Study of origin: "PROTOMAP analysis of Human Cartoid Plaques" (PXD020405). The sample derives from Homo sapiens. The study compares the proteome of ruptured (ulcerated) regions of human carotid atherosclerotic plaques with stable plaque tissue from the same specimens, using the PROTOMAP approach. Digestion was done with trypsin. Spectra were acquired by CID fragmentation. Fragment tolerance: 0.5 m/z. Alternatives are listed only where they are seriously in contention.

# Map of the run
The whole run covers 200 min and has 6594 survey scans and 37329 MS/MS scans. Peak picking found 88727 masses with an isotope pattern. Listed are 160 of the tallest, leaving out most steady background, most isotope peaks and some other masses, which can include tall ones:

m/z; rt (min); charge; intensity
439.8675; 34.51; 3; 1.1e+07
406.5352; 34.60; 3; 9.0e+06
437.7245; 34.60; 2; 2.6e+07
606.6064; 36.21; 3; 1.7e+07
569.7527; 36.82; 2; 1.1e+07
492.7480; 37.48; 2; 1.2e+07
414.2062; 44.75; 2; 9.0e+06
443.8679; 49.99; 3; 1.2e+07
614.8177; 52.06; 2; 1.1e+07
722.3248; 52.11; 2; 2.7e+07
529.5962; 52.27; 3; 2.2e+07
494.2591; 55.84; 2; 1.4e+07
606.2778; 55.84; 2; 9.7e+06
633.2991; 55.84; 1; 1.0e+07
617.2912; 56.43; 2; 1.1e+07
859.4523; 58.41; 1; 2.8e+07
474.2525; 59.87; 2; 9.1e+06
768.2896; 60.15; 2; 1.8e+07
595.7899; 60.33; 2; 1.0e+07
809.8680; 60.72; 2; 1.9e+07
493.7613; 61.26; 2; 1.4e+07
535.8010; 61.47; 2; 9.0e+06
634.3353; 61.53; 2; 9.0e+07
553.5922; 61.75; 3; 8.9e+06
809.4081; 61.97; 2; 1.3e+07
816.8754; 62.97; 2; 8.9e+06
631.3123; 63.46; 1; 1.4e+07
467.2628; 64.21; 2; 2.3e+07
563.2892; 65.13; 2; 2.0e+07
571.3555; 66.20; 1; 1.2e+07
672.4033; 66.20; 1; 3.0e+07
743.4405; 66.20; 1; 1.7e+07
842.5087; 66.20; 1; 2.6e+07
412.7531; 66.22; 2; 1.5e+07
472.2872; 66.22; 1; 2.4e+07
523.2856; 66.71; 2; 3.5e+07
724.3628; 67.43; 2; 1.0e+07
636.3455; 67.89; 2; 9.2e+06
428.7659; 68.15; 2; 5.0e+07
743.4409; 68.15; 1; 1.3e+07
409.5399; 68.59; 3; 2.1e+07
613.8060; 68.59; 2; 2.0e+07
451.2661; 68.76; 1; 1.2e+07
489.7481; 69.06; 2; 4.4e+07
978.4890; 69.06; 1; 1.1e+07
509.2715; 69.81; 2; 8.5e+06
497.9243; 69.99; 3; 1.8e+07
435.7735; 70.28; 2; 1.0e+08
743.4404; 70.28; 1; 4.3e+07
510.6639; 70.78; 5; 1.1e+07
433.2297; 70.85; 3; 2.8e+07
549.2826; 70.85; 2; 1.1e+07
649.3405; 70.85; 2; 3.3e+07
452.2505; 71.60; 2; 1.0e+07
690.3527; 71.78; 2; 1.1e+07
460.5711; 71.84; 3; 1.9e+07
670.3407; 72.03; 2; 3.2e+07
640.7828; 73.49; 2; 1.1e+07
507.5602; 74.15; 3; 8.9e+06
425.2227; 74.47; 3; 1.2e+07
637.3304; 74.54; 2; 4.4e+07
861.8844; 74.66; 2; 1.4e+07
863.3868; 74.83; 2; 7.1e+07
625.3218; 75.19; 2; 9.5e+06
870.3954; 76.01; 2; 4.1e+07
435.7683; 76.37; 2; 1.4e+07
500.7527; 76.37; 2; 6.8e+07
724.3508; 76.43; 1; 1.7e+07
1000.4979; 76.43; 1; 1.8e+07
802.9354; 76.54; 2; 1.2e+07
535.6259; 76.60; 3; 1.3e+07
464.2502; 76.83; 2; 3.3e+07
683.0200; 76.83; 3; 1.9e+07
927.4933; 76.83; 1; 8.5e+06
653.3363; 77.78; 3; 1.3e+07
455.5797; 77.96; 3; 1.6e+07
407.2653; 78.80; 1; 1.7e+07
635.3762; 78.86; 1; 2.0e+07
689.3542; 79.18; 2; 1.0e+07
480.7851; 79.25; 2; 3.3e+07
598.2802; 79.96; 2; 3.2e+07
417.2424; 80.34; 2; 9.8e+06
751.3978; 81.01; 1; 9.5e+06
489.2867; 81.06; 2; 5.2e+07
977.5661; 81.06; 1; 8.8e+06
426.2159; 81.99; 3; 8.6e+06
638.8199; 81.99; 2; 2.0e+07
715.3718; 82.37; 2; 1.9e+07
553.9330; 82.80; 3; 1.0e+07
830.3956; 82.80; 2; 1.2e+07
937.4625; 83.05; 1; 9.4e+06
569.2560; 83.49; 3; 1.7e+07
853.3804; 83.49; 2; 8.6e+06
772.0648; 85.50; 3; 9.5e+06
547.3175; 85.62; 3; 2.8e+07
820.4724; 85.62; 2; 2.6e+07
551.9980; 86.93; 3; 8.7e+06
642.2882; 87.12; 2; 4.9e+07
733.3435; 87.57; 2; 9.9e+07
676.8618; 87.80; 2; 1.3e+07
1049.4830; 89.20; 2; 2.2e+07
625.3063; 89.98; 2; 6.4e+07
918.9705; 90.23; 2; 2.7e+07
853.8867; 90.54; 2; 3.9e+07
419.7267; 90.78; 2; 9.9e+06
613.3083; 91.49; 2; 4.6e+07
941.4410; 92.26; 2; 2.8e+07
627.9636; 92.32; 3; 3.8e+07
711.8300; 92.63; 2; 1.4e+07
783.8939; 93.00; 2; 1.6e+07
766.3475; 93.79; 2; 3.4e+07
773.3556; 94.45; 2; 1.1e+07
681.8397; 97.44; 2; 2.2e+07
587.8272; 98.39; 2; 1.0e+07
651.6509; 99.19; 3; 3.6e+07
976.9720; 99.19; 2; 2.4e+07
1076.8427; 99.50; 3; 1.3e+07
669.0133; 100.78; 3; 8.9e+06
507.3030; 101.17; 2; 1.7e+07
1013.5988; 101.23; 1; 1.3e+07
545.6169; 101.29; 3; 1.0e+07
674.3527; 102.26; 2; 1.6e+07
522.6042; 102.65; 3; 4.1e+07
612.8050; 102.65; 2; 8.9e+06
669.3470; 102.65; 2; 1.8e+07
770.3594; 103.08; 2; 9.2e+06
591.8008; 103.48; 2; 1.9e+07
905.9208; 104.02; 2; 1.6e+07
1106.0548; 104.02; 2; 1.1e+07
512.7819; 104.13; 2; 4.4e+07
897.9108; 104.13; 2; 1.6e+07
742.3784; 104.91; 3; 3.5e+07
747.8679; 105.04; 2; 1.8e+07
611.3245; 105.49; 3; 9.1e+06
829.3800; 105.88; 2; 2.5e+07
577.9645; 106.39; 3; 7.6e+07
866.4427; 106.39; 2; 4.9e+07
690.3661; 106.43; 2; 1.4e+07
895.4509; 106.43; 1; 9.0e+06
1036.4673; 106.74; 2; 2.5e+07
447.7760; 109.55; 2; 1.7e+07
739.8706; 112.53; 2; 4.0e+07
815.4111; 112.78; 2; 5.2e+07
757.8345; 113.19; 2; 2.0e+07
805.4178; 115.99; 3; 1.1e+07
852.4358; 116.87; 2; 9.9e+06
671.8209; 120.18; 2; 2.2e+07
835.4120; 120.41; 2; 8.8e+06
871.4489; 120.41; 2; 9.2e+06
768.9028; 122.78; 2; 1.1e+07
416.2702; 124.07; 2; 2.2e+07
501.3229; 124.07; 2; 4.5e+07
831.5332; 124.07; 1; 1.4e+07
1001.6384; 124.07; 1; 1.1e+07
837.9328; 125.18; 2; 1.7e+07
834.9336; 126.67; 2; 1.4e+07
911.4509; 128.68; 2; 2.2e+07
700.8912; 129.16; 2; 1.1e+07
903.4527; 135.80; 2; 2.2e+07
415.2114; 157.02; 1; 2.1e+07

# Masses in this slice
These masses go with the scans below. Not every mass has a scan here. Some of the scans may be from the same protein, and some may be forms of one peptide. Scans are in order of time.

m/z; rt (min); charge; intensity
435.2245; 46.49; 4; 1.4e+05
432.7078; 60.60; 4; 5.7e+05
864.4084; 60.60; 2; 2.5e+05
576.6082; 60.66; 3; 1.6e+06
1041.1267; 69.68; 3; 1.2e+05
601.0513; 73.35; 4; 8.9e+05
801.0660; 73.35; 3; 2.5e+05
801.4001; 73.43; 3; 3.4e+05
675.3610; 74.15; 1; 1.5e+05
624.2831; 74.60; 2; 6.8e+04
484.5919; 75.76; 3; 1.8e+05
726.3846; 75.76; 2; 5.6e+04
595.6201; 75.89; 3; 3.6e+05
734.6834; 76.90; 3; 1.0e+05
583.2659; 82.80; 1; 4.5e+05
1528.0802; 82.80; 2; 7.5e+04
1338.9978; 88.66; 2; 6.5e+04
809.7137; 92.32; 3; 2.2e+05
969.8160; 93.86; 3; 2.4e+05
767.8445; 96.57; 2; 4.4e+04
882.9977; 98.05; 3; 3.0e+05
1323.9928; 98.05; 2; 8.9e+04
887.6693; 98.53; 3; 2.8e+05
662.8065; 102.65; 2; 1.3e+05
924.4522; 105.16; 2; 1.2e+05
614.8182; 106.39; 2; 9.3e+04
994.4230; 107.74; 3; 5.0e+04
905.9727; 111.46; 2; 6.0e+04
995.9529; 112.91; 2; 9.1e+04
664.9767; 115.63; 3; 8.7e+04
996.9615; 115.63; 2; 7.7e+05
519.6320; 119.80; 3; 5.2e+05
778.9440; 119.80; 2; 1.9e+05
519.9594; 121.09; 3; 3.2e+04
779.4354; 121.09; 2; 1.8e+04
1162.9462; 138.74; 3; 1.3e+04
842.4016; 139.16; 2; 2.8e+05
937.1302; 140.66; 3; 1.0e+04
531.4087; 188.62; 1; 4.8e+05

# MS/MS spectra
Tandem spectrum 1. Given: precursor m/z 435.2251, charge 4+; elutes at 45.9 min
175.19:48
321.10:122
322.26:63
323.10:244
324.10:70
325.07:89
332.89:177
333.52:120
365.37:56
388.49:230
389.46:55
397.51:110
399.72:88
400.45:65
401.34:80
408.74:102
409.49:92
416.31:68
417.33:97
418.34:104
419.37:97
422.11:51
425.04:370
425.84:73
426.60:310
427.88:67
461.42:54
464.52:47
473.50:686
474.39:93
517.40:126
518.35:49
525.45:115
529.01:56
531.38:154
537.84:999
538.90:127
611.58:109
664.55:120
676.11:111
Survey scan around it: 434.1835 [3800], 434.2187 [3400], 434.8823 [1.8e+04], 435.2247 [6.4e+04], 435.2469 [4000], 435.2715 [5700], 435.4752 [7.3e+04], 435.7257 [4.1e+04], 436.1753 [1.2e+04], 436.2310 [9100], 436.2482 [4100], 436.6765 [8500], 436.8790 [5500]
Annotated peaks: 175.19 y1; 611.58 y10++; 676.11 y11++; 388.49 b4; 517.40 b5; 664.55 b6; 332.89 b6++; 461.42 b9++; 529.01 y9-H2O++; 389.46 b4 isotope; 518.35 b5 isotope
Best candidate: KMAGEM(+15.99)AEGLRYIPR (confidence 0.85)
From: Fractalkine (CX3CL1, P78423)

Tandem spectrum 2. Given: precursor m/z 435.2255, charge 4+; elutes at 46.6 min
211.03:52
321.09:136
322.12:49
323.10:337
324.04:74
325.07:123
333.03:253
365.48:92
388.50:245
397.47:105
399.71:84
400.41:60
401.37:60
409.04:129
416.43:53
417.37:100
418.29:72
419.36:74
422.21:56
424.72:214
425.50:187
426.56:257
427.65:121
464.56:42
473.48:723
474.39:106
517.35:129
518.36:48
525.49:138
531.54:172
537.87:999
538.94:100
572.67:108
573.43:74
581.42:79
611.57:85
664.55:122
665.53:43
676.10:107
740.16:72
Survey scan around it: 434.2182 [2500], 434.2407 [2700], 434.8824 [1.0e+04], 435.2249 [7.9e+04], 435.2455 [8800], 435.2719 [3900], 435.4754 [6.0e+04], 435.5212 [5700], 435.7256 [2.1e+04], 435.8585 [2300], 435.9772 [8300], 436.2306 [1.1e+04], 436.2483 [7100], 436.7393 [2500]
The same precursor as scan 1. The peaks in common include scan 1's b4, b5, b6, b6++, y10++ and y11++.
Annotated peaks: 611.57 y10++; 676.10 y11++; 740.16 y13++; 388.50 b4; 517.35 b5; 664.55 b6; 333.03 b6++; 518.36 b5 isotope; 665.53 b6 isotope
Best candidate: KMAGEM(+15.99)AEGLRYIPR (confidence 0.85)
From: Fractalkine (CX3CL1, P78423)

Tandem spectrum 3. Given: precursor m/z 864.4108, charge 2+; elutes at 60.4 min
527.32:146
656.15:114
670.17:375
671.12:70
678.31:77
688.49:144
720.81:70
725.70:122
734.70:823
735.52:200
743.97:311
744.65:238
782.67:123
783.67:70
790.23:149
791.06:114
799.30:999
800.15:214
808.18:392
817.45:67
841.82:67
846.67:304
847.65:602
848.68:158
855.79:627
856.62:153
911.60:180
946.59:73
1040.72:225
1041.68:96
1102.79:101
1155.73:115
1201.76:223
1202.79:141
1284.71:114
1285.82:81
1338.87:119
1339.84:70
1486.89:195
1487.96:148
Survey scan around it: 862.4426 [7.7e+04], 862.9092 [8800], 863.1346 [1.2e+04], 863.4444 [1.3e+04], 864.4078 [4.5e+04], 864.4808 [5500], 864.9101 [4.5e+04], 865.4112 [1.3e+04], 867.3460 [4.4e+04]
Annotated peaks: 527.32 y4; 782.67 y6; 911.60 y7; 1040.72 y8; 1155.73 y9; 1284.71 y10; 1486.89 y12; 743.97 y12++; 808.18 y13++; 688.49 b6; 817.45 b7; 946.59 b8; 1102.79 b9; 1201.76 b10; 1338.87 b11; 670.17 b11++; 734.70 b12++; 799.30 b13++ or y13-H2O++; 855.79 precursor-H2O++; 783.67 y6 isotope; 1041.68 y8 isotope; 1202.79 b10 isotope; 1285.82 y10 isotope; 1339.84 b11 isotope; 1487.96 y12 isotope
Best candidate: LKSDEDEERVHEEL (confidence 0.99)
From: Peptidyl-prolyl cis-trans isomerase FKBP10 (FKBP10, Q96AY3)

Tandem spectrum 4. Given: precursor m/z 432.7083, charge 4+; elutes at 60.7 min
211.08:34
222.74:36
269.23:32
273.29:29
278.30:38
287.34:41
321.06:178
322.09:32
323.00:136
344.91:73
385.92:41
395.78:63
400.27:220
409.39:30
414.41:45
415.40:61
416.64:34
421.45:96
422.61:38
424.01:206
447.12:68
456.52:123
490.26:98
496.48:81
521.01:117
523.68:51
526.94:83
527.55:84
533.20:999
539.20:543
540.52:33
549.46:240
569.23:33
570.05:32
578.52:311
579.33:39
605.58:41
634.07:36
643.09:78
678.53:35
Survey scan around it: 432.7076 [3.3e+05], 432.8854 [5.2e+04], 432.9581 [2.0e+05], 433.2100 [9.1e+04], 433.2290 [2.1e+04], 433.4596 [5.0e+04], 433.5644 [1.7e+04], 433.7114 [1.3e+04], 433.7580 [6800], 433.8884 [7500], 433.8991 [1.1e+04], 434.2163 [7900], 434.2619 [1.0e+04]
Annotated peaks: 456.52 y7++; 521.01 y8++; 578.52 y9++; 496.48 y12+++; 539.20 y13+++; 409.39 b7++; 533.20 b13+++; 400.27 b7-H2O++; 490.26 b12+++ or y12-H2O+++
Best candidate: LKSDEDEERVHEEL (confidence 0.99)
From: Peptidyl-prolyl cis-trans isomerase FKBP10 (FKBP10, Q96AY3)

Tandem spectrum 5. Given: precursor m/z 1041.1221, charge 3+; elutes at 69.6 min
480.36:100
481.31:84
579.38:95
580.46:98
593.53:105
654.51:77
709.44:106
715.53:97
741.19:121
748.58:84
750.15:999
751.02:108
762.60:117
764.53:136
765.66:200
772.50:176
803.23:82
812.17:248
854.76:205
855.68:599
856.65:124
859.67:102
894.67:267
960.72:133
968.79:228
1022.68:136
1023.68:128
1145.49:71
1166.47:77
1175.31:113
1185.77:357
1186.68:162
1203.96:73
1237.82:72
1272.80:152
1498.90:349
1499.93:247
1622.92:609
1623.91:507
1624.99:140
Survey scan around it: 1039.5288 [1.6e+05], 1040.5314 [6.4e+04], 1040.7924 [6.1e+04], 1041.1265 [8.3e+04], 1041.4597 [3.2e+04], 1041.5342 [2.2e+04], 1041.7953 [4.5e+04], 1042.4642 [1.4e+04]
Annotated peaks: 715.53 y6; 772.50 y7; 859.67 y8; 960.72 y9; 1185.77 y11; 593.53 y11++; 1272.80 y12; 1498.90 y14; 750.15 y14++; 1145.49 y21++; 1203.96 b23++; 741.19 y14-H2O++; 1186.68 y11 isotope; 1499.93 y14 isotope
Best candidate: SSEEVDGQHPAQ(+0.98)EEVPESPQTSGPEAENR (confidence 0.55); SSEEVDGQ(+0.98)HPAQEEVPESPQTSGPEAENR (confidence 0.20)
The doubt is over which residue is modified.
From: CapZ-interacting protein (RCSD1, Q6JBY9), if the peptide is right

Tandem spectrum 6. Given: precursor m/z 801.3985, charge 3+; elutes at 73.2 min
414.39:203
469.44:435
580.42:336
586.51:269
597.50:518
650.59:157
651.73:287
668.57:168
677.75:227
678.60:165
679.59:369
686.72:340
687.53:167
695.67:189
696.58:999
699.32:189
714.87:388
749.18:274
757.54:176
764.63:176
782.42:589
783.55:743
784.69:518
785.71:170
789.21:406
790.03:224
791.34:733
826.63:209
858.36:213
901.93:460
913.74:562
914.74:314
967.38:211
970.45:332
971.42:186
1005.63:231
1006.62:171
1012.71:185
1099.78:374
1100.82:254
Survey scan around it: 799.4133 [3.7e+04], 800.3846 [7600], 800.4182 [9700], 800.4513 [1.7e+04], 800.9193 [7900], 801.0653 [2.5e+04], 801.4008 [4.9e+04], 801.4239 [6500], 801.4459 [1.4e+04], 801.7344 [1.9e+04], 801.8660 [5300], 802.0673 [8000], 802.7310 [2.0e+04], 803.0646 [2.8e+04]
Annotated peaks: 469.44 y4; 597.50 y5; 826.63 y7; 913.74 y8; 1012.71 y9; 1099.78 y10; 650.59 y12++; 699.32 y13++; 901.93 y17++; 970.45 y18++; 714.87 y20+++; 789.21 b15++; 967.38 b18++; 914.74 y8 isotope; 1100.82 y10 isotope
Best candidate: METTHSFGN(+0.98)PSISVSTQQPPKK (confidence 0.70); METTHSFGNPSISVSTQQPPKK as its M+1 isotope (confidence 0.15)
From: Lipoma-preferred partner (LPP, Q93052)

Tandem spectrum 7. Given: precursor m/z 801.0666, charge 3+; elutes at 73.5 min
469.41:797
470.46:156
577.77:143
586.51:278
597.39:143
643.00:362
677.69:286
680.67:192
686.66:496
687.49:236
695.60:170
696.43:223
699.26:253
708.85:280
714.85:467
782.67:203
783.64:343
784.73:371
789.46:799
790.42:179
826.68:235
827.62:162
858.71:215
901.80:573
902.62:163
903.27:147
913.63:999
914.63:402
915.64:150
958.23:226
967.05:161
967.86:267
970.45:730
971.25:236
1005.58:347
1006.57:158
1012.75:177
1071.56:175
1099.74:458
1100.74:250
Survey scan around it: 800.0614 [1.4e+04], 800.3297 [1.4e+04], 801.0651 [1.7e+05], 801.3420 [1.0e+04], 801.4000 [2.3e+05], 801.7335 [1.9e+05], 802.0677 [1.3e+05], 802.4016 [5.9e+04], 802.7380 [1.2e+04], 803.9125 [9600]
Annotated peaks: 469.41 y4; 597.39 y5; 826.68 y7; 913.63 y8; 1012.75 y9; 1099.74 y10; 699.26 y13++; 784.73 y15++; 901.80 y17++; 970.45 y18++; 714.85 y20+++; 1005.58 b9; 695.60 b13++; 903.27 b17++; 967.05 b18++; 586.51 b11-H2O++; 643.00 b12-H2O++; 686.66 b13-H2O++; 958.23 b18-H2O++; 470.46 y4 isotope; 827.62 y7 isotope; 914.63 y8 isotope; 1006.57 b9 isotope; 1100.74 y10 isotope
Best candidate: METTHSFGNPSISVSTQQPPKK (confidence 0.99)
From: Lipoma-preferred partner (LPP, Q93052)

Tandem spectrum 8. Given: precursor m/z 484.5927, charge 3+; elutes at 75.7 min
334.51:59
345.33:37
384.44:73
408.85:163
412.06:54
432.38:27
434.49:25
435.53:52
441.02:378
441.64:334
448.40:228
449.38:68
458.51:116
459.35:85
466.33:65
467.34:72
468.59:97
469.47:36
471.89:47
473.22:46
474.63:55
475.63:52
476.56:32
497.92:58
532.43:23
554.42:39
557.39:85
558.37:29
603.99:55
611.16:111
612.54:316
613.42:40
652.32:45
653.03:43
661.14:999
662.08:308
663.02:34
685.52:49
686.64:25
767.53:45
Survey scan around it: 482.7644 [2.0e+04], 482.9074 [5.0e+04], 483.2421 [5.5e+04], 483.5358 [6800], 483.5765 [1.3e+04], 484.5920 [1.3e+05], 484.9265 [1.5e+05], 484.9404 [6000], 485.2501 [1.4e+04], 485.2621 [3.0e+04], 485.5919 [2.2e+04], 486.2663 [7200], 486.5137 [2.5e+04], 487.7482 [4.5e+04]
Annotated peaks: 345.33 y3; 458.51 y4; 557.39 y5; 685.52 y6; 468.59 y8++; 532.43 y9++; 612.54 y10++; 408.85 y10+++; 661.14 y11++; 441.02 y11+++; 767.53 b6; 448.40 b7++; 497.92 b8++; 554.42 b9++; 558.37 y5 isotope; 686.64 y6 isotope
Best candidate: MPC(+57.02)QLHQVIVAR (confidence 0.99)
From: Calpain-2 catalytic subunit (CAPN2, P17655)

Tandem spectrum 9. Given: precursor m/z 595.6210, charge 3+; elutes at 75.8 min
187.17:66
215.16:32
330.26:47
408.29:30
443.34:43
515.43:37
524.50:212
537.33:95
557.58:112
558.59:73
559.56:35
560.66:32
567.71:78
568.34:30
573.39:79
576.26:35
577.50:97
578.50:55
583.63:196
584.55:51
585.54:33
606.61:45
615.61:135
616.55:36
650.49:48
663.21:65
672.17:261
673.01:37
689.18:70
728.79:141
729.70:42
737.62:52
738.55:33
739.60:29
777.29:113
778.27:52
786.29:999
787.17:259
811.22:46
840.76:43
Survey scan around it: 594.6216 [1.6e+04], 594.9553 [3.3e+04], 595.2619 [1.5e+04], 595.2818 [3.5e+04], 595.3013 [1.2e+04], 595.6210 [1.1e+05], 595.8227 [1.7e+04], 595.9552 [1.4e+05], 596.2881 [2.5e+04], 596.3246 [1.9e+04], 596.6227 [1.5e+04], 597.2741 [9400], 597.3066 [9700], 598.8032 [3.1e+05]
Annotated peaks: 408.29 y3; 537.33 y4; 650.49 y5; 737.62 y6
Best candidate: RQ(+0.98)DIKSDGFSIETC(+57.02)K (confidence 0.55); R(+0.98)QDIKSDGFSIETC(+57.02)K (confidence 0.05)
The doubt is over which residue is modified.
From: Calpain-2 catalytic subunit (CAPN2, P17655), if the peptide is right

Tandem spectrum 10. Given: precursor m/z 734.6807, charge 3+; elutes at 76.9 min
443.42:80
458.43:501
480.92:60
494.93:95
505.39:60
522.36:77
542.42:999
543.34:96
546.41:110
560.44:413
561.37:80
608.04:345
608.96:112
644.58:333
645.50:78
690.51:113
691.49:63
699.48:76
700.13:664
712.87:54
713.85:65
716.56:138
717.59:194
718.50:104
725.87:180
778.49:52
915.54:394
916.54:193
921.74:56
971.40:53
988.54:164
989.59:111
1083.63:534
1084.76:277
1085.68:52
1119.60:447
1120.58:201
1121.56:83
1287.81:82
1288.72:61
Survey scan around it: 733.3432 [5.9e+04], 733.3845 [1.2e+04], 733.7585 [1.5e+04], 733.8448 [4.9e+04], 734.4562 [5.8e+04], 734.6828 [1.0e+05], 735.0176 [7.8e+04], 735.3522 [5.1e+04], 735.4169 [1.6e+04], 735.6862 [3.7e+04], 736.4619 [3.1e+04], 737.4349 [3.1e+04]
Annotated peaks: 915.54 y8; 458.43 y8++; 1083.63 y10; 542.42 y10++; 608.04 y11++; 921.74 y16++; 778.49 b6; 988.54 b8; 494.93 b8++; 1119.60 b9; 560.44 b9++; 1287.81 b11; 644.58 b11++; 916.54 y8 isotope; 989.59 b8 isotope; 1084.76 y10 isotope; 1120.58 b9 isotope; 1288.72 b11 isotope
Best candidate: C(+71.04)SVC(+57.02)KEPIMPAPGQEETVR (confidence 0.35)
From: Lipoma-preferred partner (LPP, Q93052), if the peptide is right

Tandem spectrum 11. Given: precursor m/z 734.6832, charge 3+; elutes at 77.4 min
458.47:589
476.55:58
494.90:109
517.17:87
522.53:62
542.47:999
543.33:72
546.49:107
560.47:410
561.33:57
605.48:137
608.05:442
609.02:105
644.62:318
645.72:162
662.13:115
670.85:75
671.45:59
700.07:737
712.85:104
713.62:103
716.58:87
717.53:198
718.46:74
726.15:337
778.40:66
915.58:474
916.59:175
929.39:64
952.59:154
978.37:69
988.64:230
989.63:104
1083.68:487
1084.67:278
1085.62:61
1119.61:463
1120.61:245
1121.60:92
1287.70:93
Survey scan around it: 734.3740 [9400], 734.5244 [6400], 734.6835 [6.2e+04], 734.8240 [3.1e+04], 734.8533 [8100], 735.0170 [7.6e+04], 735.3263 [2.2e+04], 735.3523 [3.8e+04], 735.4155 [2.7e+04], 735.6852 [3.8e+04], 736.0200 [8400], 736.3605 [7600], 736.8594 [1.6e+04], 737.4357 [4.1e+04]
Annotated peaks: 915.58 y8; 458.47 y8++; 1083.68 y10; 542.47 y10++; 608.05 y11++; 978.37 y17++; 778.40 b6; 988.64 b8; 494.90 b8++; 1119.61 b9; 560.47 b9++; 1287.70 b11; 644.62 b11++; 916.59 y8 isotope; 989.63 b8 isotope; 1084.67 y10 isotope; 1120.61 b9 isotope
Best candidate: C(+57.02)SVC(+57.02)KE(+14.02)PIMPAPGQEETVR (confidence 0.25); C(+57.02)SVC(+57.02)K(+14.02)EPIMPAPGQEETVR (confidence 0.15)
The doubt is over which residue is modified.
From: Lipoma-preferred partner (LPP, Q93052), if the peptide is right

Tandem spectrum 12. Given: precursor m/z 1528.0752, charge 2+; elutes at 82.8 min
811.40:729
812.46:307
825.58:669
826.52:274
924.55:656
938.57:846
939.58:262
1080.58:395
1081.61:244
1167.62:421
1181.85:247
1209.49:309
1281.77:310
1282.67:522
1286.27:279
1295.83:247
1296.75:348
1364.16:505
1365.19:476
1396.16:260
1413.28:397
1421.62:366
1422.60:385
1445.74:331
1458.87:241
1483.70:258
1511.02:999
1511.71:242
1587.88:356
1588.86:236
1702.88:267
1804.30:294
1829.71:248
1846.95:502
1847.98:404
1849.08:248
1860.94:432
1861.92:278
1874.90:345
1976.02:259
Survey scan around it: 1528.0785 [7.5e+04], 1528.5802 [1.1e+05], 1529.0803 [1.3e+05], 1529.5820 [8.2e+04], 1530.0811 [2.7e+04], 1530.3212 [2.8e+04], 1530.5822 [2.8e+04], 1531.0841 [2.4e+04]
Annotated peaks: -
Best candidate: unidentified

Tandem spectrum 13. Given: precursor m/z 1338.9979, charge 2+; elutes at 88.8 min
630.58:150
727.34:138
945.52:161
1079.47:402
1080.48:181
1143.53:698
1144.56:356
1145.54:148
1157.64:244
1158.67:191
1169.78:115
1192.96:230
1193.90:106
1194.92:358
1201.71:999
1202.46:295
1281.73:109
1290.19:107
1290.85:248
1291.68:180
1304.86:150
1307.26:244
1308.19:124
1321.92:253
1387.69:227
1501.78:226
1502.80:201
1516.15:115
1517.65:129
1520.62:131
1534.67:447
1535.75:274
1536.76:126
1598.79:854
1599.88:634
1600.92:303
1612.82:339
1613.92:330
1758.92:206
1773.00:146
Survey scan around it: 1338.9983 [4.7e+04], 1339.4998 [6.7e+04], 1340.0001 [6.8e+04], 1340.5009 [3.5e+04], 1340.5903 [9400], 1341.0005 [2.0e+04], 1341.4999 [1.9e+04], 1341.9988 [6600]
Annotated peaks: 727.34 y5; 945.52 y7; 1143.53 y9; 1290.85 y10; 1501.78 y12; 1598.79 y13; 1758.92 y14; 1201.71 y19++; 1281.73 y20++; 1079.47 b8; 1534.67 b12; 1517.65 b12-NH3; 1387.69 b11 or y11-NH3; 1080.48 b8 isotope; 1144.56 y9 isotope; 1291.68 y10 isotope; 1502.80 y12 isotope; 1535.75 b12 isotope; 1599.88 y13 isotope
Best candidate: DC(+57.02)PQEC(+71.04)DC(+57.02)PPNFPTAM(+15.99)YC(+57.02)DNR (confidence 0.70)
From: Fibromodulin (FMOD, Q06828), if the peptide is right

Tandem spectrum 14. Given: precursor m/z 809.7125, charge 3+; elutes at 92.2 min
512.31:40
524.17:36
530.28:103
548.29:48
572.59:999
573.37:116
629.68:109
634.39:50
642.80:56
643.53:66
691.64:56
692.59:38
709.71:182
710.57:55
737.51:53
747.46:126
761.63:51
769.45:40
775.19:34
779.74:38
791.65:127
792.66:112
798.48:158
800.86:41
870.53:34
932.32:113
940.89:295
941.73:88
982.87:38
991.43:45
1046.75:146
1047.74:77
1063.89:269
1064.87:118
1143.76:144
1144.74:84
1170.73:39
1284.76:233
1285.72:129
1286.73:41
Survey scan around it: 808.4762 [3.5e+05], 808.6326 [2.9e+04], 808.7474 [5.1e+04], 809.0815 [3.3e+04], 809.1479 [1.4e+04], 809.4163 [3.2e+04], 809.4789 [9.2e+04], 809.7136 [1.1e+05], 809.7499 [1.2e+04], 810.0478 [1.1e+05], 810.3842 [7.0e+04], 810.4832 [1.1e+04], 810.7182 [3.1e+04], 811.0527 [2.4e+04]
Annotated peaks: 761.63 y7; 1046.75 y10; 524.17 y10++; 1143.76 y11; 572.59 y11++; 629.68 y12++; 779.74 y15++; 940.89 y19++; 991.43 y20++; 548.29 b5; 870.53 b9; 1170.73 b12; 1284.76 b13; 691.64 b14++; 530.28 b5-H2O; 1063.89 y21-H2O++ or b21++; 1047.74 y10 isotope; 1144.74 y11 isotope; 1285.72 b13 isotope
Best candidate: EPGYTPPGAGN(+0.98)QNPPGMYPVTGPK (confidence 0.40); EPGYTPPGAGNQN(+0.98)PPGMYPVTGPK (confidence 0.30); EPGYTPPGAGNQ(+0.98)NPPGMYPVTGPK (confidence 0.15)
The doubt is over which residue is modified.
From: Lipoma-preferred partner (LPP, Q93052)

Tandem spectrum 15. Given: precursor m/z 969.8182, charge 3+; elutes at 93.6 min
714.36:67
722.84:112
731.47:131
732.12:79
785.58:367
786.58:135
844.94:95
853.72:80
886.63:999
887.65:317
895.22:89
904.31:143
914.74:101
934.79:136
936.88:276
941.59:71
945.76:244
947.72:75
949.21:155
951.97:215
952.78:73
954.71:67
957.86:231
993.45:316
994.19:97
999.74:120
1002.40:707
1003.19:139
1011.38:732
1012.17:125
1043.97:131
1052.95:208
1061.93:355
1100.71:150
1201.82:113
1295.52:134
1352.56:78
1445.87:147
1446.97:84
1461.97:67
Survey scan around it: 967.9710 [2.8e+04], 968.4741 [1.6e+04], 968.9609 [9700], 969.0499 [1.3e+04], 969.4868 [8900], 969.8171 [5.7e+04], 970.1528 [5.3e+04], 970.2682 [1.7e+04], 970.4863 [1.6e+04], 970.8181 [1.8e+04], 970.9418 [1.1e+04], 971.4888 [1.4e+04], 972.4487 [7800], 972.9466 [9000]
Annotated peaks: 785.58 y7; 886.63 y8; 999.74 y9; 1100.71 y10; 1201.82 y11; 1461.97 y13; 731.47 y13++; 1011.38 b18++; 1061.93 b19++; 786.58 y7 isotope; 887.65 y8 isotope
Best candidate: IVQTYHVNM(+15.99)AGTN(+0.98)PYTTITPQEINGK (confidence 0.30); IVQTYHVN(+0.98)M(+15.99)AGTNPYTTITPQEINGK (confidence 0.25); IVQTYHVNM(+15.99)AGTNPYTTITPQEINGK as its M+1 isotope (confidence 0.20); IVQ(+0.98)TYHVNM(+15.99)AGTNPYTTITPQEINGK (confidence 0.10)
From: Alpha-actinin-1 (ACTN1, P12814)

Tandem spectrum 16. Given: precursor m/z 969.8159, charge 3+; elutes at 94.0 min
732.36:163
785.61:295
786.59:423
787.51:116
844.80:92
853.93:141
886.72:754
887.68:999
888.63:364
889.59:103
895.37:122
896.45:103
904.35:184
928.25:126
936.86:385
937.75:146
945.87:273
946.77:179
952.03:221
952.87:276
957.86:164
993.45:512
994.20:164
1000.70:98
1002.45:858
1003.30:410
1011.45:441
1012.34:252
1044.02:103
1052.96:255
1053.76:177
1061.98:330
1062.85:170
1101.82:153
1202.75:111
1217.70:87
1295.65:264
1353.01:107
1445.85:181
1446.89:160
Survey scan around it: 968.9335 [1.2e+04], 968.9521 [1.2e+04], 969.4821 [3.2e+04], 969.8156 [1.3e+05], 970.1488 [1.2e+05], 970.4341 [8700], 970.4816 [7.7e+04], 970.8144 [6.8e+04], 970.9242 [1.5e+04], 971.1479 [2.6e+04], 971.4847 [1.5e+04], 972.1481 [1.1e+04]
Annotated peaks: 786.59 y7; 887.68 y8; 1000.70 y9; 1101.82 y10; 1202.75 y11; 732.36 y13++; 1445.85 b13; 904.35 b16++; 1011.45 b18++; 1061.98 b19++; 1353.01 b24++; 787.51 y7 isotope; 888.63 y8 isotope; 1446.89 b13 isotope
Best candidate: IVQTYHVNM(+15.99)AGTNPYTTITPQEIN(+0.98)GK (confidence 0.35); IVQTYHVNM(+15.99)AGTN(+0.98)PYTTITPQEINGK (confidence 0.15); IVQTYHVN(+0.98)M(+15.99)AGTNPYTTITPQEINGK (confidence 0.15); IVQTYHVNM(+15.99)AGTNPYTTITPQ(+0.98)EINGK (confidence 0.10)
The doubt is over which residue is modified.
From: Alpha-actinin-1 (ACTN1, P12814), if the peptide is right

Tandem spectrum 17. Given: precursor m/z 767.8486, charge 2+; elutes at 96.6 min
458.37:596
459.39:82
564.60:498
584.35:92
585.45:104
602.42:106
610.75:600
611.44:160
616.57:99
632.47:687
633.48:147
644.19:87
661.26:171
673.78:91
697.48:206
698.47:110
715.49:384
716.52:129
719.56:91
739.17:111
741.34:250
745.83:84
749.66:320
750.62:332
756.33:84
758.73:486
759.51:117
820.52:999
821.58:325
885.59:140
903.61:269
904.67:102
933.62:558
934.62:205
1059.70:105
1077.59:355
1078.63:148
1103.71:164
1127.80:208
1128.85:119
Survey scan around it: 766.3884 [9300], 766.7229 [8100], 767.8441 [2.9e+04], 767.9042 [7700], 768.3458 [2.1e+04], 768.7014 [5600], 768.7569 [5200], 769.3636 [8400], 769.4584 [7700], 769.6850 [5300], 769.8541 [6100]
Annotated peaks: 458.37 y4; 632.47 y5; 820.52 y7; 933.62 y8; 1103.71 y10; 616.57 y11++; 602.42 b6; 715.49 b7; 903.61 b9; 1077.59 b10; 584.35 b6-H2O; 585.45 b6-NH3; 697.48 b7-H2O; 885.59 b9-H2O; 758.73 precursor-H2O++; 459.39 y4 isotope; 633.48 y5 isotope; 716.52 b7 isotope; 821.58 y7 isotope; 904.67 b9 isotope; 934.62 y8 isotope; 1078.63 b10 isotope
Best candidate: GMDQGLLGMC(+71.04)PGER (confidence 0.90)
From: Peptidyl-prolyl cis-trans isomerase FKBP10 (FKBP10, Q96AY3)

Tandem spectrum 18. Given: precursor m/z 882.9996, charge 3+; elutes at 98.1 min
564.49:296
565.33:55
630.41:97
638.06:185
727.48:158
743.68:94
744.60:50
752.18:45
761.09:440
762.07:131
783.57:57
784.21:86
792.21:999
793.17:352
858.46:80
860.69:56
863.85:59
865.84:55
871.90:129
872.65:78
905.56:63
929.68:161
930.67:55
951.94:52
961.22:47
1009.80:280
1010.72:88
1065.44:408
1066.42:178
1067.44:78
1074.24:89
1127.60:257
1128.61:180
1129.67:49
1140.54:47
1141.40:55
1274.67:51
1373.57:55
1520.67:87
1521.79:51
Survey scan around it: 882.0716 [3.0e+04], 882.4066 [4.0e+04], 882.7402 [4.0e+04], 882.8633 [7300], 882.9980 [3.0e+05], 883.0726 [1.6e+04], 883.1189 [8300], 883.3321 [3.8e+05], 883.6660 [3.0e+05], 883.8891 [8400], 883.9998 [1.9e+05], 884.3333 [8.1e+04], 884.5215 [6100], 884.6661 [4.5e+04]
Annotated peaks: 564.49 y4; 727.48 y5; 858.46 y6; 1127.60 y9; 1274.67 y10; 638.06 y10++; 743.68 y12++; 792.21 y13++; 871.90 y14++; 1009.80 y16++; 1074.24 y17++; 630.41 b5; 905.56 b7; 1065.44 b8; 1373.57 b11; 1520.67 b12; 761.09 b12++; 961.22 b16++; 752.18 b12-H2O++; 951.94 b16-H2O++; 929.68 y15++ or y7; 565.33 y4 isotope; 1066.42 b8 isotope; 1128.61 y9 isotope; 1521.79 b12 isotope
Best candidate: DC(+57.02)PQEC(+57.02)DC(+57.02)PPNFPTAMYC(+57.02)DNR (confidence 0.99)
From: Fibromodulin (FMOD, Q06828)

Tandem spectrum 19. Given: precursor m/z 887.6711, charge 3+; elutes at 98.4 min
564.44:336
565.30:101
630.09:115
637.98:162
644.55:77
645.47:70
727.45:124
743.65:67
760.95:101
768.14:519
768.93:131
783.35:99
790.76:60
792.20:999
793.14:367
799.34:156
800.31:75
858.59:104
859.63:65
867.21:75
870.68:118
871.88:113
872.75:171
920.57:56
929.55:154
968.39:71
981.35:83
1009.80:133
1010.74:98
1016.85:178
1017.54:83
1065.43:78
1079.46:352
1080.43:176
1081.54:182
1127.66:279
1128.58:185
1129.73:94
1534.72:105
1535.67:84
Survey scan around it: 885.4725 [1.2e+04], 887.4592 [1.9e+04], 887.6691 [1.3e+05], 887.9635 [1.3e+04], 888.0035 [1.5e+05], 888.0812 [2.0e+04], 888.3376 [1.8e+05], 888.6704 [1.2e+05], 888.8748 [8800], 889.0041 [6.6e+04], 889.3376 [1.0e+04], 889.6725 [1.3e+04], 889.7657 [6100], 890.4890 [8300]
Compared with scan 18, this peptide measures about 14.01 Da heavier. Shared peaks include scan 18's y4, y5, y9, y10++, y12++ and y13++. Shifted by that mass, divided by the ion's charge: that scan's b8 to 1079.46, b12 to 1534.72, b12++ to 768.14, y16++ to 1016.85.
Annotated peaks: 564.44 y4; 727.45 y5; 929.55 y7; 1127.66 y9; 637.98 y10++; 743.65 y12++; 792.20 y13++; 1016.85 y16++; 1079.46 b8; 1534.72 b12; 768.14 b12++; 867.21 b14++; 920.57 y15-H2O++; 565.30 y4 isotope; 1080.43 b8 isotope; 1128.58 y9 isotope; 1535.67 b12 isotope
Best candidate: DC(+57.02)PQEC(+71.04)DC(+57.02)PPNFPTAMYC(+57.02)DNR (confidence 0.70)
From: Fibromodulin (FMOD, Q06828), if the peptide is right

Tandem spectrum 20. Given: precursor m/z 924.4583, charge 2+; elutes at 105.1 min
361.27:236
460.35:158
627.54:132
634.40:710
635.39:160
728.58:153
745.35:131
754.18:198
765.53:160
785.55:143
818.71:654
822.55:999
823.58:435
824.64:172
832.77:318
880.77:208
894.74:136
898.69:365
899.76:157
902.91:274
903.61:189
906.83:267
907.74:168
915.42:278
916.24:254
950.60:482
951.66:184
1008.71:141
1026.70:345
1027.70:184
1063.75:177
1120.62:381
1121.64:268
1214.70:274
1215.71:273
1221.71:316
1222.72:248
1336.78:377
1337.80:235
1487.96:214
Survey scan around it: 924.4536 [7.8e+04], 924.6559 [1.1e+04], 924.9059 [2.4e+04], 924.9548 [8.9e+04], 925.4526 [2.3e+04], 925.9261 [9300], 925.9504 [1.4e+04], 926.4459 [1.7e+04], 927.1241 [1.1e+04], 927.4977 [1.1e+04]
Annotated peaks: 361.27 y3; 460.35 y4; 634.40 y5; 765.53 y6; 822.55 y7; 950.60 y8; 1063.75 y9; 1120.62 y10; 1221.71 y11; 1336.78 y12; 754.18 y14++; 818.71 y15++; 627.54 b6; 728.58 b7; 785.55 b8; 898.69 b9; 1026.70 b10; 1214.70 b12; 1487.96 b14; 1008.71 b10-H2O; 915.42 precursor-H2O++; 635.39 y5 isotope; 823.58 y7 isotope; 899.76 b9 isotope; 951.66 y8 isotope; 1027.70 b10 isotope; 1121.64 y10 isotope; 1222.72 y11 isotope; 1337.80 y12 isotope
Best candidate: VIEGLDTGLQGMC(+71.04)VGER (confidence 0.90)
From: Peptidyl-prolyl cis-trans isomerase FKBP10 (FKBP10, Q96AY3)

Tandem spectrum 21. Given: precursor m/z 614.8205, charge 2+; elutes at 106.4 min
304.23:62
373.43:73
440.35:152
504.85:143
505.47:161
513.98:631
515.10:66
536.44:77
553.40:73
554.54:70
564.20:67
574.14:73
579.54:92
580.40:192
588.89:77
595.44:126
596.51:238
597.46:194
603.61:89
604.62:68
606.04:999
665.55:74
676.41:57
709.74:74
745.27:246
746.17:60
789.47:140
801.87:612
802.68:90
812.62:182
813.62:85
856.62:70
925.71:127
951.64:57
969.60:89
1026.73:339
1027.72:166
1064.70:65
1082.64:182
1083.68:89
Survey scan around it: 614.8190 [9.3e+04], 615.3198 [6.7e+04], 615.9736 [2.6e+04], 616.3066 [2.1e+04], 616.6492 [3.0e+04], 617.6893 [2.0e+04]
Annotated peaks: 373.43 y3; 665.55 y5; 812.62 y6; 925.71 y7; 1026.73 y8; 513.98 y8++; 579.54 y9++; 304.23 b3; 856.62 b7; 969.60 b8; 1082.64 b9; 676.41 b6-NH3; 951.64 b8-H2O; 1064.70 b9-H2O; 606.04 precursor-H2O++; 813.62 y6 isotope; 1027.72 y8 isotope; 1083.68 b9 isotope
Best candidate: AMTLM(+15.99)EYLIK (confidence 0.99)
From: Epsin-1 (EPN1, Q9Y6I3)

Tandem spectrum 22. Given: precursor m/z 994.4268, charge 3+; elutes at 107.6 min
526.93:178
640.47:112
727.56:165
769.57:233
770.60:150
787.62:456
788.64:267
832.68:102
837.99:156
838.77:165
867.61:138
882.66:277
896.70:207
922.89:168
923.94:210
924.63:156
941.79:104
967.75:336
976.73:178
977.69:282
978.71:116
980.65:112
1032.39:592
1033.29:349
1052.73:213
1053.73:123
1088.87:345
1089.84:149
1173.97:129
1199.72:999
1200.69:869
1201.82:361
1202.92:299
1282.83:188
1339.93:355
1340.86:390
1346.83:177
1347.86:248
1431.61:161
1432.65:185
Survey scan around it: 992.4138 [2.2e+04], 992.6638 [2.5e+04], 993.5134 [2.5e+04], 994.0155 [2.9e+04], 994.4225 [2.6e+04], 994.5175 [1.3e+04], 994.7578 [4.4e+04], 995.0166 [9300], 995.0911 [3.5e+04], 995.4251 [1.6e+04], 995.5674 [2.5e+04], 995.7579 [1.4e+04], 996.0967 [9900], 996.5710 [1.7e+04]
Annotated peaks: 727.56 y6; 1052.73 y9; 526.93 y9++; 1432.65 y12; 837.99 y14++; 923.94 y16++; 1032.39 y18++; 1088.87 y19++; 1173.97 y21++; 1339.93 y24++; 1053.73 y9 isotope
Best candidate: C(+57.02)E(+14.02)DC(+57.02)GGLLSEGDNQGC(+57.02)YPLDGHILC(+57.02)K (confidence 0.20); C(+57.02)ED(+14.02)C(+57.02)GGLLSEGDNQGC(+57.02)YPLDGHILC(+57.02)K (confidence 0.15)
The doubt is over which residue is modified.
From: Lipoma-preferred partner (LPP, Q93052), if the peptide is right

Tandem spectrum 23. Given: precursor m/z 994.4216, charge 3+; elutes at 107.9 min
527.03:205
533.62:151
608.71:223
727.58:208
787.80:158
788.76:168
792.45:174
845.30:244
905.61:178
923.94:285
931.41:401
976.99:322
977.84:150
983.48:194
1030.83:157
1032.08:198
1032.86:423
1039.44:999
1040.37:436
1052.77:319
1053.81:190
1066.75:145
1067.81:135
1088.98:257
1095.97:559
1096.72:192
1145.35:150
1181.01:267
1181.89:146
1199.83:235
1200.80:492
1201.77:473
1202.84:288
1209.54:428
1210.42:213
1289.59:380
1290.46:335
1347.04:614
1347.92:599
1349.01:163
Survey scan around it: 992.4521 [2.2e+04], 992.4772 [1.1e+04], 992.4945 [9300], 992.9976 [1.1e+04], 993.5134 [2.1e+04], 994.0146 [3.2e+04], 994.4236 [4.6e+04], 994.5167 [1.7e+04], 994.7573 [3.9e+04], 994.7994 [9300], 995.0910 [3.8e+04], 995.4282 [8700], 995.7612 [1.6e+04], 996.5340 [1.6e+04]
Annotated peaks: 727.58 y6; 1052.77 y9; 527.03 y9++; 845.30 y14++; 931.41 y16++; 1039.44 y18++; 1095.97 y19++; 1181.01 y21++; 1209.54 y22++; 1347.04 y24++; 792.45 b7; 1053.81 y9 isotope
Best candidate: C(+57.02)EDC(+57.02)GGLLSEGDNQGC(+71.04)YPLDGHILC(+57.02)K (confidence 0.35)
From: Lipoma-preferred partner (LPP, Q93052), if the peptide is right

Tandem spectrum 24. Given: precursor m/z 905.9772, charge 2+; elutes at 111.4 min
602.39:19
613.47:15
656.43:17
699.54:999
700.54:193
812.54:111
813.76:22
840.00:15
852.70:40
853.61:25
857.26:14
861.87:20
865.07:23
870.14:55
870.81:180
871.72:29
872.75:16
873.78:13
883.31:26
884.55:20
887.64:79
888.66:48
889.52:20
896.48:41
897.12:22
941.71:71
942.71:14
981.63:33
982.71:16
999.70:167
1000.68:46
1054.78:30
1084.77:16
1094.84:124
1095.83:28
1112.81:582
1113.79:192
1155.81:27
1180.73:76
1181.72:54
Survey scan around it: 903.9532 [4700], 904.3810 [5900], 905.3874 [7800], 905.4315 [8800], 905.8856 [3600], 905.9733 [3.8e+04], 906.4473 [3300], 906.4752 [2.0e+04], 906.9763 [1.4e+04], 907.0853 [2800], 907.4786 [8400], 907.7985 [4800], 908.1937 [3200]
Annotated peaks: 699.54 y6; 812.54 y7; 941.71 y8; 1054.78 y9; 1155.81 y10; 870.81 b8; 999.70 b9; 1112.81 b10; 852.70 b8-H2O; 981.63 b9-H2O; 1094.84 b10-H2O; 897.12 precursor-H2O++; 700.54 y6 isotope; 871.72 b8 isotope; 942.71 y8 isotope; 1000.68 b9 isotope; 1113.79 b10 isotope
Best candidate: DAVQLETLELPPGC(+71.04)VR (confidence 0.35)
From: Peptidyl-prolyl cis-trans isomerase FKBP10 (FKBP10, Q96AY3), if the peptide is right

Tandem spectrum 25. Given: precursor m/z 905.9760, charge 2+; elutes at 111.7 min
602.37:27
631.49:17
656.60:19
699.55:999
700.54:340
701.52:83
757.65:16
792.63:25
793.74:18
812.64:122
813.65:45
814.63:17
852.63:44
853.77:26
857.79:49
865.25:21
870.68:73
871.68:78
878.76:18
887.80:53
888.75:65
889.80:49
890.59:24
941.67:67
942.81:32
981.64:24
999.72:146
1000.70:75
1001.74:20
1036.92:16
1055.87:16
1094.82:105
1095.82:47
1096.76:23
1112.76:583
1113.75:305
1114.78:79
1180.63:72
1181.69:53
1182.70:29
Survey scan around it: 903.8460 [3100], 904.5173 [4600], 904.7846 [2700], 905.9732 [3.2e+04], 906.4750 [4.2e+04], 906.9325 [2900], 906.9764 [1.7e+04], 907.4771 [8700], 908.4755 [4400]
Annotated peaks: 602.37 y5; 699.55 y6; 812.64 y7; 941.67 y8; 870.68 b8; 999.72 b9; 1112.76 b10; 852.63 b8-H2O; 981.64 b9-H2O; 1094.82 b10-H2O; 700.54 y6 isotope; 813.65 y7 isotope; 853.77 b8-H2O isotope; 942.81 y8 isotope; 1000.70 b9 isotope; 1113.75 b10 isotope
Best candidate: DAVQLETLELPPGC(+71.04)VR (confidence 0.35)
From: Peptidyl-prolyl cis-trans isomerase FKBP10 (FKBP10, Q96AY3), if the peptide is right

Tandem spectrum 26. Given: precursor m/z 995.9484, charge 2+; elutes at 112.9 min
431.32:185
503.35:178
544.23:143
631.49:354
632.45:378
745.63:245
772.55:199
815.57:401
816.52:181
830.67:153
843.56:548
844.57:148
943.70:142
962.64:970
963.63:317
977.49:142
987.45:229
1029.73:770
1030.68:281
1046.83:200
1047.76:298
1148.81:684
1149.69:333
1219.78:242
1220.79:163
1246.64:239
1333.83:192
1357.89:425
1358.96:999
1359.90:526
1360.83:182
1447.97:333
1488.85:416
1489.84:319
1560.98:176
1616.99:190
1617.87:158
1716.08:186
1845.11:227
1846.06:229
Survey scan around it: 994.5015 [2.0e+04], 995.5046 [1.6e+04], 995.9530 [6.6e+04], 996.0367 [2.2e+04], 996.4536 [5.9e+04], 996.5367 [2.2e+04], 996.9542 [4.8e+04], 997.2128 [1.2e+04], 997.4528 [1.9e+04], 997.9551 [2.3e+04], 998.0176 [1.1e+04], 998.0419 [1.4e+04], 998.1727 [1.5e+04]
Annotated peaks: 503.35 y4; 632.45 y5; 745.63 y6; 962.64 y8; 1148.81 y9; 1219.78 y10; 1333.83 y11; 1447.97 y12; 1560.98 y13; 431.32 b4; 544.23 b5; 772.55 b7; 843.56 b8; 1029.73 b9; 1246.64 b11; 1488.85 b13; 1616.99 b14; 1716.08 b15; 1845.11 b16; 987.45 precursor-H2O++; 844.57 b8 isotope; 963.63 y8 isotope; 1030.68 b9 isotope; 1149.69 y9 isotope; 1220.79 y10 isotope; 1489.84 b13 isotope; 1617.87 b14 isotope; 1846.06 b16 isotope
Best candidate: M(+15.99)VSD(-18.01)INNAWGC(+57.02)LEQVEK (confidence 0.50); M(+15.99)VS(-18.01)DINNAWGC(+57.02)LEQVEK (confidence 0.35)
The doubt is over which residue is modified.
From: Alpha-actinin-1 (ACTN1, P12814)

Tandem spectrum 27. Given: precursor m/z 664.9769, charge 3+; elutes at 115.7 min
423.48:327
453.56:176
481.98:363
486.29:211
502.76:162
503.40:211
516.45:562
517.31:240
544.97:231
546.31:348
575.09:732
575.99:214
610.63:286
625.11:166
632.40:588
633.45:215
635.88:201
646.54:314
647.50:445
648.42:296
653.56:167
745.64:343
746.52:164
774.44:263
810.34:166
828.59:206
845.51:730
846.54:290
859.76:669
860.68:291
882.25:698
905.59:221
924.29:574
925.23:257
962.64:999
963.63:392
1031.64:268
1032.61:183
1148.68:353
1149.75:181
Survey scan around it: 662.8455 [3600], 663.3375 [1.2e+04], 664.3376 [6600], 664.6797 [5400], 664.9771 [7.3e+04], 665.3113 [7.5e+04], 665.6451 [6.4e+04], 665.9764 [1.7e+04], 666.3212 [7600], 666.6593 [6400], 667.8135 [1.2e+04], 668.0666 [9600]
Annotated peaks: 503.40 y4; 632.40 y5; 745.64 y6; 905.59 y7; 453.56 y7++; 962.64 y8; 481.98 y8++; 1148.68 y9; 575.09 y9++; 610.63 y10++; 882.25 y15++; 546.31 b5; 774.44 b7; 845.51 b8; 423.48 b8++; 1031.64 b9; 516.45 b9++; 544.97 b10++; 625.11 b11++; 810.34 b14++; 859.76 b15++; 924.29 b16++; 486.29 y4-NH3; 633.45 y5 isotope; 746.52 y6 isotope; 846.54 b8 isotope; 963.63 y8 isotope; 1032.61 b9 isotope; 1149.75 y9 isotope
Best candidate: MVSDINNAWGC(+57.02)LEQVEK (confidence 0.99)
From: Alpha-actinin-1 (ACTN1, P12814)

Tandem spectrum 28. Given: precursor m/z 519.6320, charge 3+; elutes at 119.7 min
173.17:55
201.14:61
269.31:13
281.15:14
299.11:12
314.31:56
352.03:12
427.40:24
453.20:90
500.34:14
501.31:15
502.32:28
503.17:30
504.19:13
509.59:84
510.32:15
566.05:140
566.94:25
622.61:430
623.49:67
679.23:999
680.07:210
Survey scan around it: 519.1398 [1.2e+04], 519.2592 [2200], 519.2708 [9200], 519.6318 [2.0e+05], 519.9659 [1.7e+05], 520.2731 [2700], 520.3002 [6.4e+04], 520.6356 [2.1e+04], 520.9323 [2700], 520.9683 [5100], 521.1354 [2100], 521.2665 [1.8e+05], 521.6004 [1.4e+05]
Annotated peaks: 509.59 y8++; 566.05 y9++; 622.61 y10++; 679.23 y11++; 453.20 y11+++; 201.14 b2; 314.31 b3; 427.40 b4; 173.17 a2
Best candidate: SLILLDLSYNHLR (confidence 0.90)
From: Fibromodulin (FMOD, Q06828)

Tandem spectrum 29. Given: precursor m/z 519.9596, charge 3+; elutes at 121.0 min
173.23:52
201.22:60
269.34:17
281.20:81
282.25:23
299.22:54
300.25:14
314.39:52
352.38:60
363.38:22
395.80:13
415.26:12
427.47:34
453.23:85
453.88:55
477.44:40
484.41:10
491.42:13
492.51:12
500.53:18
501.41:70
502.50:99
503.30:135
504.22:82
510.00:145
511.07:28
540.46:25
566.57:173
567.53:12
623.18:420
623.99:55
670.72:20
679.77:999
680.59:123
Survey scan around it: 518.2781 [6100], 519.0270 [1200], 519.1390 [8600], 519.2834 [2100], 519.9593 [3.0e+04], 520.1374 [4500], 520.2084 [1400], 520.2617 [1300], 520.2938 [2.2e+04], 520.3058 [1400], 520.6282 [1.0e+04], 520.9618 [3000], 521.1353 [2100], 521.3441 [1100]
Relative to scan 28, this peptide measures about 0.98 Da heavier. The peaks in common include that scan's b2, b3 and b4.
Annotated peaks: 352.38 y5++; 566.57 y9++; 623.18 y10++; 679.77 y11++; 201.22 b2; 314.39 b3; 427.47 b4; 173.23 a2; 510.00 y8++ or b9++
Best candidate: SLILLDLSYN(+0.98)HLR (confidence 0.90)
From: Fibromodulin (FMOD, Q06828)

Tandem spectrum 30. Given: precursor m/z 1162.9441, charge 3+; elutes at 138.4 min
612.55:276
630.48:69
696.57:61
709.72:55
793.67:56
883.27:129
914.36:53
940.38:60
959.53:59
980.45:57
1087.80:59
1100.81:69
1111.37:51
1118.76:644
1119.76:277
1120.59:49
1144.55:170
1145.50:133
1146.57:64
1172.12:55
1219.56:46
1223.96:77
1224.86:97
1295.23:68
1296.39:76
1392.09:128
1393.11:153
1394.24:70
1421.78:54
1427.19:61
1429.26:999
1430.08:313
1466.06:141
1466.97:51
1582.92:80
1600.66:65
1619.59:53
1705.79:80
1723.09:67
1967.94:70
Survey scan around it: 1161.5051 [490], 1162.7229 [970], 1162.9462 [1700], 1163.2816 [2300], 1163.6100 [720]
Annotated peaks: 1224.86 y11; 1393.11 y13; 883.27 y16++; 940.38 y17++; 1429.26 y29++; 630.48 b6; 1723.09 b19; 1600.66 b33++; 612.55 b6-H2O; 1087.80 b23-H2O++; 1394.24 y13 isotope
Best candidate: ASNPFLPGGGPATGPSVTNPFQPAPPATLTLN(+0.98)QLR (confidence 0.35); ASNPFLPGGGPATGPSVTNPFQPAPPATLTLNQ(+0.98)LR (confidence 0.15)
The doubt is over which residue is modified.
From: Epsin-1 (EPN1, Q9Y6I3), if the peptide is right

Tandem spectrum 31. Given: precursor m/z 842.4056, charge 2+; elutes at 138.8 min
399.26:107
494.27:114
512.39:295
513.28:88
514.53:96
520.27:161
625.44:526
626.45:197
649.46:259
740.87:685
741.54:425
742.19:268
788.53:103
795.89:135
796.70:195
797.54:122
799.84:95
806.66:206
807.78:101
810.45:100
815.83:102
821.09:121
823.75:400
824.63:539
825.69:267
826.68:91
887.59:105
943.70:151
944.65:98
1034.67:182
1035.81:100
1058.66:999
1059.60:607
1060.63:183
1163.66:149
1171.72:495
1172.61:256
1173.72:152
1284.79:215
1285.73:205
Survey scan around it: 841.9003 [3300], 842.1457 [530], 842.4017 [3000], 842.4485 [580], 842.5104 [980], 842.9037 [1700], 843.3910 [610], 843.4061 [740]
Annotated peaks: -
Best candidate: no reliable match

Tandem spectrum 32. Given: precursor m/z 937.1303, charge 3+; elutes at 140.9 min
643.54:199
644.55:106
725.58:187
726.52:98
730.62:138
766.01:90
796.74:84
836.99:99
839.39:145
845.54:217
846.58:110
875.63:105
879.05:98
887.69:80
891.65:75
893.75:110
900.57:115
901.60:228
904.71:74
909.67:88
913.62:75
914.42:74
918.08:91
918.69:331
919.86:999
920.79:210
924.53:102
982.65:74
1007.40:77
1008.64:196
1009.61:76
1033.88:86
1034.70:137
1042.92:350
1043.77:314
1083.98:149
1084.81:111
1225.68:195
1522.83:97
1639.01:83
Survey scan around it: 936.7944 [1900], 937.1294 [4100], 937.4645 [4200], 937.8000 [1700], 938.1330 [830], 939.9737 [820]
Annotated peaks: 643.54 y6; 730.62 y7; 845.54 y8; 1008.64 y9; 879.05 y15++; 1007.40 y17++; 1042.92 y18++; 725.58 b7; 796.74 b8; 924.53 b9; 1639.01 b15; 901.60 b16++; 1083.98 b19++; 1225.68 b22++; 644.55 y6 isotope; 726.52 b7 isotope; 846.58 y8 isotope; 1009.61 y9 isotope
Best candidate: VEQIAAIAQELN(+0.98)ELDYYDSPSVNAR (confidence 0.50); VEQIAAIAQELNELDYYDSPSVNAR as its M+1 isotope (confidence 0.25)
The extra dalton could be deamidation or an isotope peak.
From: Alpha-actinin-1 (ACTN1, P12814), if the peptide is right

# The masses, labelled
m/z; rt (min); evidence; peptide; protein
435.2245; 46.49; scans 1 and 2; KMAGEM(+15.99)AEGLRYIPR; CX3CL1
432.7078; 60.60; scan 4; LKSDEDEERVHEEL; FKBP10
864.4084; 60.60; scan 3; LKSDEDEERVHEEL; FKBP10
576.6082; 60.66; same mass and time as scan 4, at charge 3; LKSDEDEERVHEEL; FKBP10
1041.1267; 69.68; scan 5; SSEEVDGQHPAQ(+0.98)EEVPESPQTSGPEAENR (uncertain); RCSD1, if the peptide is right
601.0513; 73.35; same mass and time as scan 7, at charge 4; METTHSFGNPSISVSTQQPPKK; LPP
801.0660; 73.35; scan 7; METTHSFGNPSISVSTQQPPKK; LPP
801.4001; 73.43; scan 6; METTHSFGN(+0.98)PSISVSTQQPPKK (modification uncertain); LPP
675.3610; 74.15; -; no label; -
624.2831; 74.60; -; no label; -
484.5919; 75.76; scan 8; MPC(+57.02)QLHQVIVAR; CAPN2
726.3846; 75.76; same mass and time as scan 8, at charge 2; MPC(+57.02)QLHQVIVAR; CAPN2
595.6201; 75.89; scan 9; RQ(+0.98)DIKSDGFSIETC(+57.02)K (uncertain); CAPN2, if the peptide is right
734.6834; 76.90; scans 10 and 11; C(+71.04)SVC(+57.02)KEPIMPAPGQEETVR (only a guess); LPP, if the peptide is right
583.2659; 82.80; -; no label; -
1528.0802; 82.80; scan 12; no label; -
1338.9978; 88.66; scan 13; DC(+57.02)PQEC(+71.04)DC(+57.02)PPNFPTAM(+15.99)YC(+57.02)DNR (uncertain); FMOD, if the peptide is right
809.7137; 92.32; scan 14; EPGYTPPGAGN(+0.98)QNPPGMYPVTGPK (site uncertain); LPP
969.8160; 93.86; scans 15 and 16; IVQTYHVNM(+15.99)AGTNPYTTITPQEIN(+0.98)GK (only a guess); ACTN1, if the peptide is right
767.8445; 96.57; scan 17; GMDQGLLGMC(+71.04)PGER; FKBP10
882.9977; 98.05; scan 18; DC(+57.02)PQEC(+57.02)DC(+57.02)PPNFPTAMYC(+57.02)DNR; FMOD
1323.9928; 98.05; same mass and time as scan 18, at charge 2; DC(+57.02)PQEC(+57.02)DC(+57.02)PPNFPTAMYC(+57.02)DNR; FMOD
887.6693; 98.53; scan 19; DC(+57.02)PQEC(+71.04)DC(+57.02)PPNFPTAMYC(+57.02)DNR (uncertain); FMOD, if the peptide is right
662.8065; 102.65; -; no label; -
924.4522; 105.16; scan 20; VIEGLDTGLQGMC(+71.04)VGER; FKBP10
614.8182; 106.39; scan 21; AMTLM(+15.99)EYLIK; EPN1
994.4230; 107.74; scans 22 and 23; C(+57.02)EDC(+57.02)GGLLSEGDNQGC(+71.04)YPLDGHILC(+57.02)K (only a guess); LPP, if the peptide is right
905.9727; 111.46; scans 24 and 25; DAVQLETLELPPGC(+71.04)VR (only a guess); FKBP10, if the peptide is right
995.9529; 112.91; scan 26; M(+15.99)VSD(-18.01)INNAWGC(+57.02)LEQVEK (site uncertain); ACTN1
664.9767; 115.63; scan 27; MVSDINNAWGC(+57.02)LEQVEK; ACTN1
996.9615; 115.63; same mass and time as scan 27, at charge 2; MVSDINNAWGC(+57.02)LEQVEK; ACTN1
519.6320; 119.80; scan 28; SLILLDLSYNHLR; FMOD
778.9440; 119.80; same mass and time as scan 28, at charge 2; SLILLDLSYNHLR; FMOD
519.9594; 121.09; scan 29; SLILLDLSYN(+0.98)HLR; FMOD
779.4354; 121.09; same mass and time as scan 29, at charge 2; SLILLDLSYN(+0.98)HLR; FMOD
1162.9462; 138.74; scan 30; ASNPFLPGGGPATGPSVTNPFQPAPPATLTLN(+0.98)QLR (only a guess); EPN1, if the peptide is right
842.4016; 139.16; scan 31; no label; -
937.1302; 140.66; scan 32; VEQIAAIAQELN(+0.98)ELDYYDSPSVNAR (uncertain); ACTN1, if the peptide is right
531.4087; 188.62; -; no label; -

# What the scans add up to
- Scans 3, 4, 17 and 20: 3 peptides of Peptidyl-prolyl cis-trans isomerase FKBP10 (FKBP10, Q96AY3). These scans cover residues 213-226, 435-451 and 569-582 of its 582 residues. Scans 24 and 25 may belong here too.
- Scans 6, 7 and 14: 2 peptides of Lipoma-preferred partner (LPP, Q93052). These scans cover residues 23-44 and 329-352 of its 612 residues. Scans 10, 11, 22 and 23 may belong here too.
- Scans 15, 26 and 27: 2 peptides of Alpha-actinin-1 (ACTN1, P12814). These scans cover residues 360-376 and 578-603 of its 892 residues. Scans 16 and 32 may belong here too.
- Scans 18, 28 and 29: 2 peptides of Fibromodulin (FMOD, Q06828). These scans cover residues 75-95 and 224-236 of its 376 residues. Scans 13 and 19 may belong here too.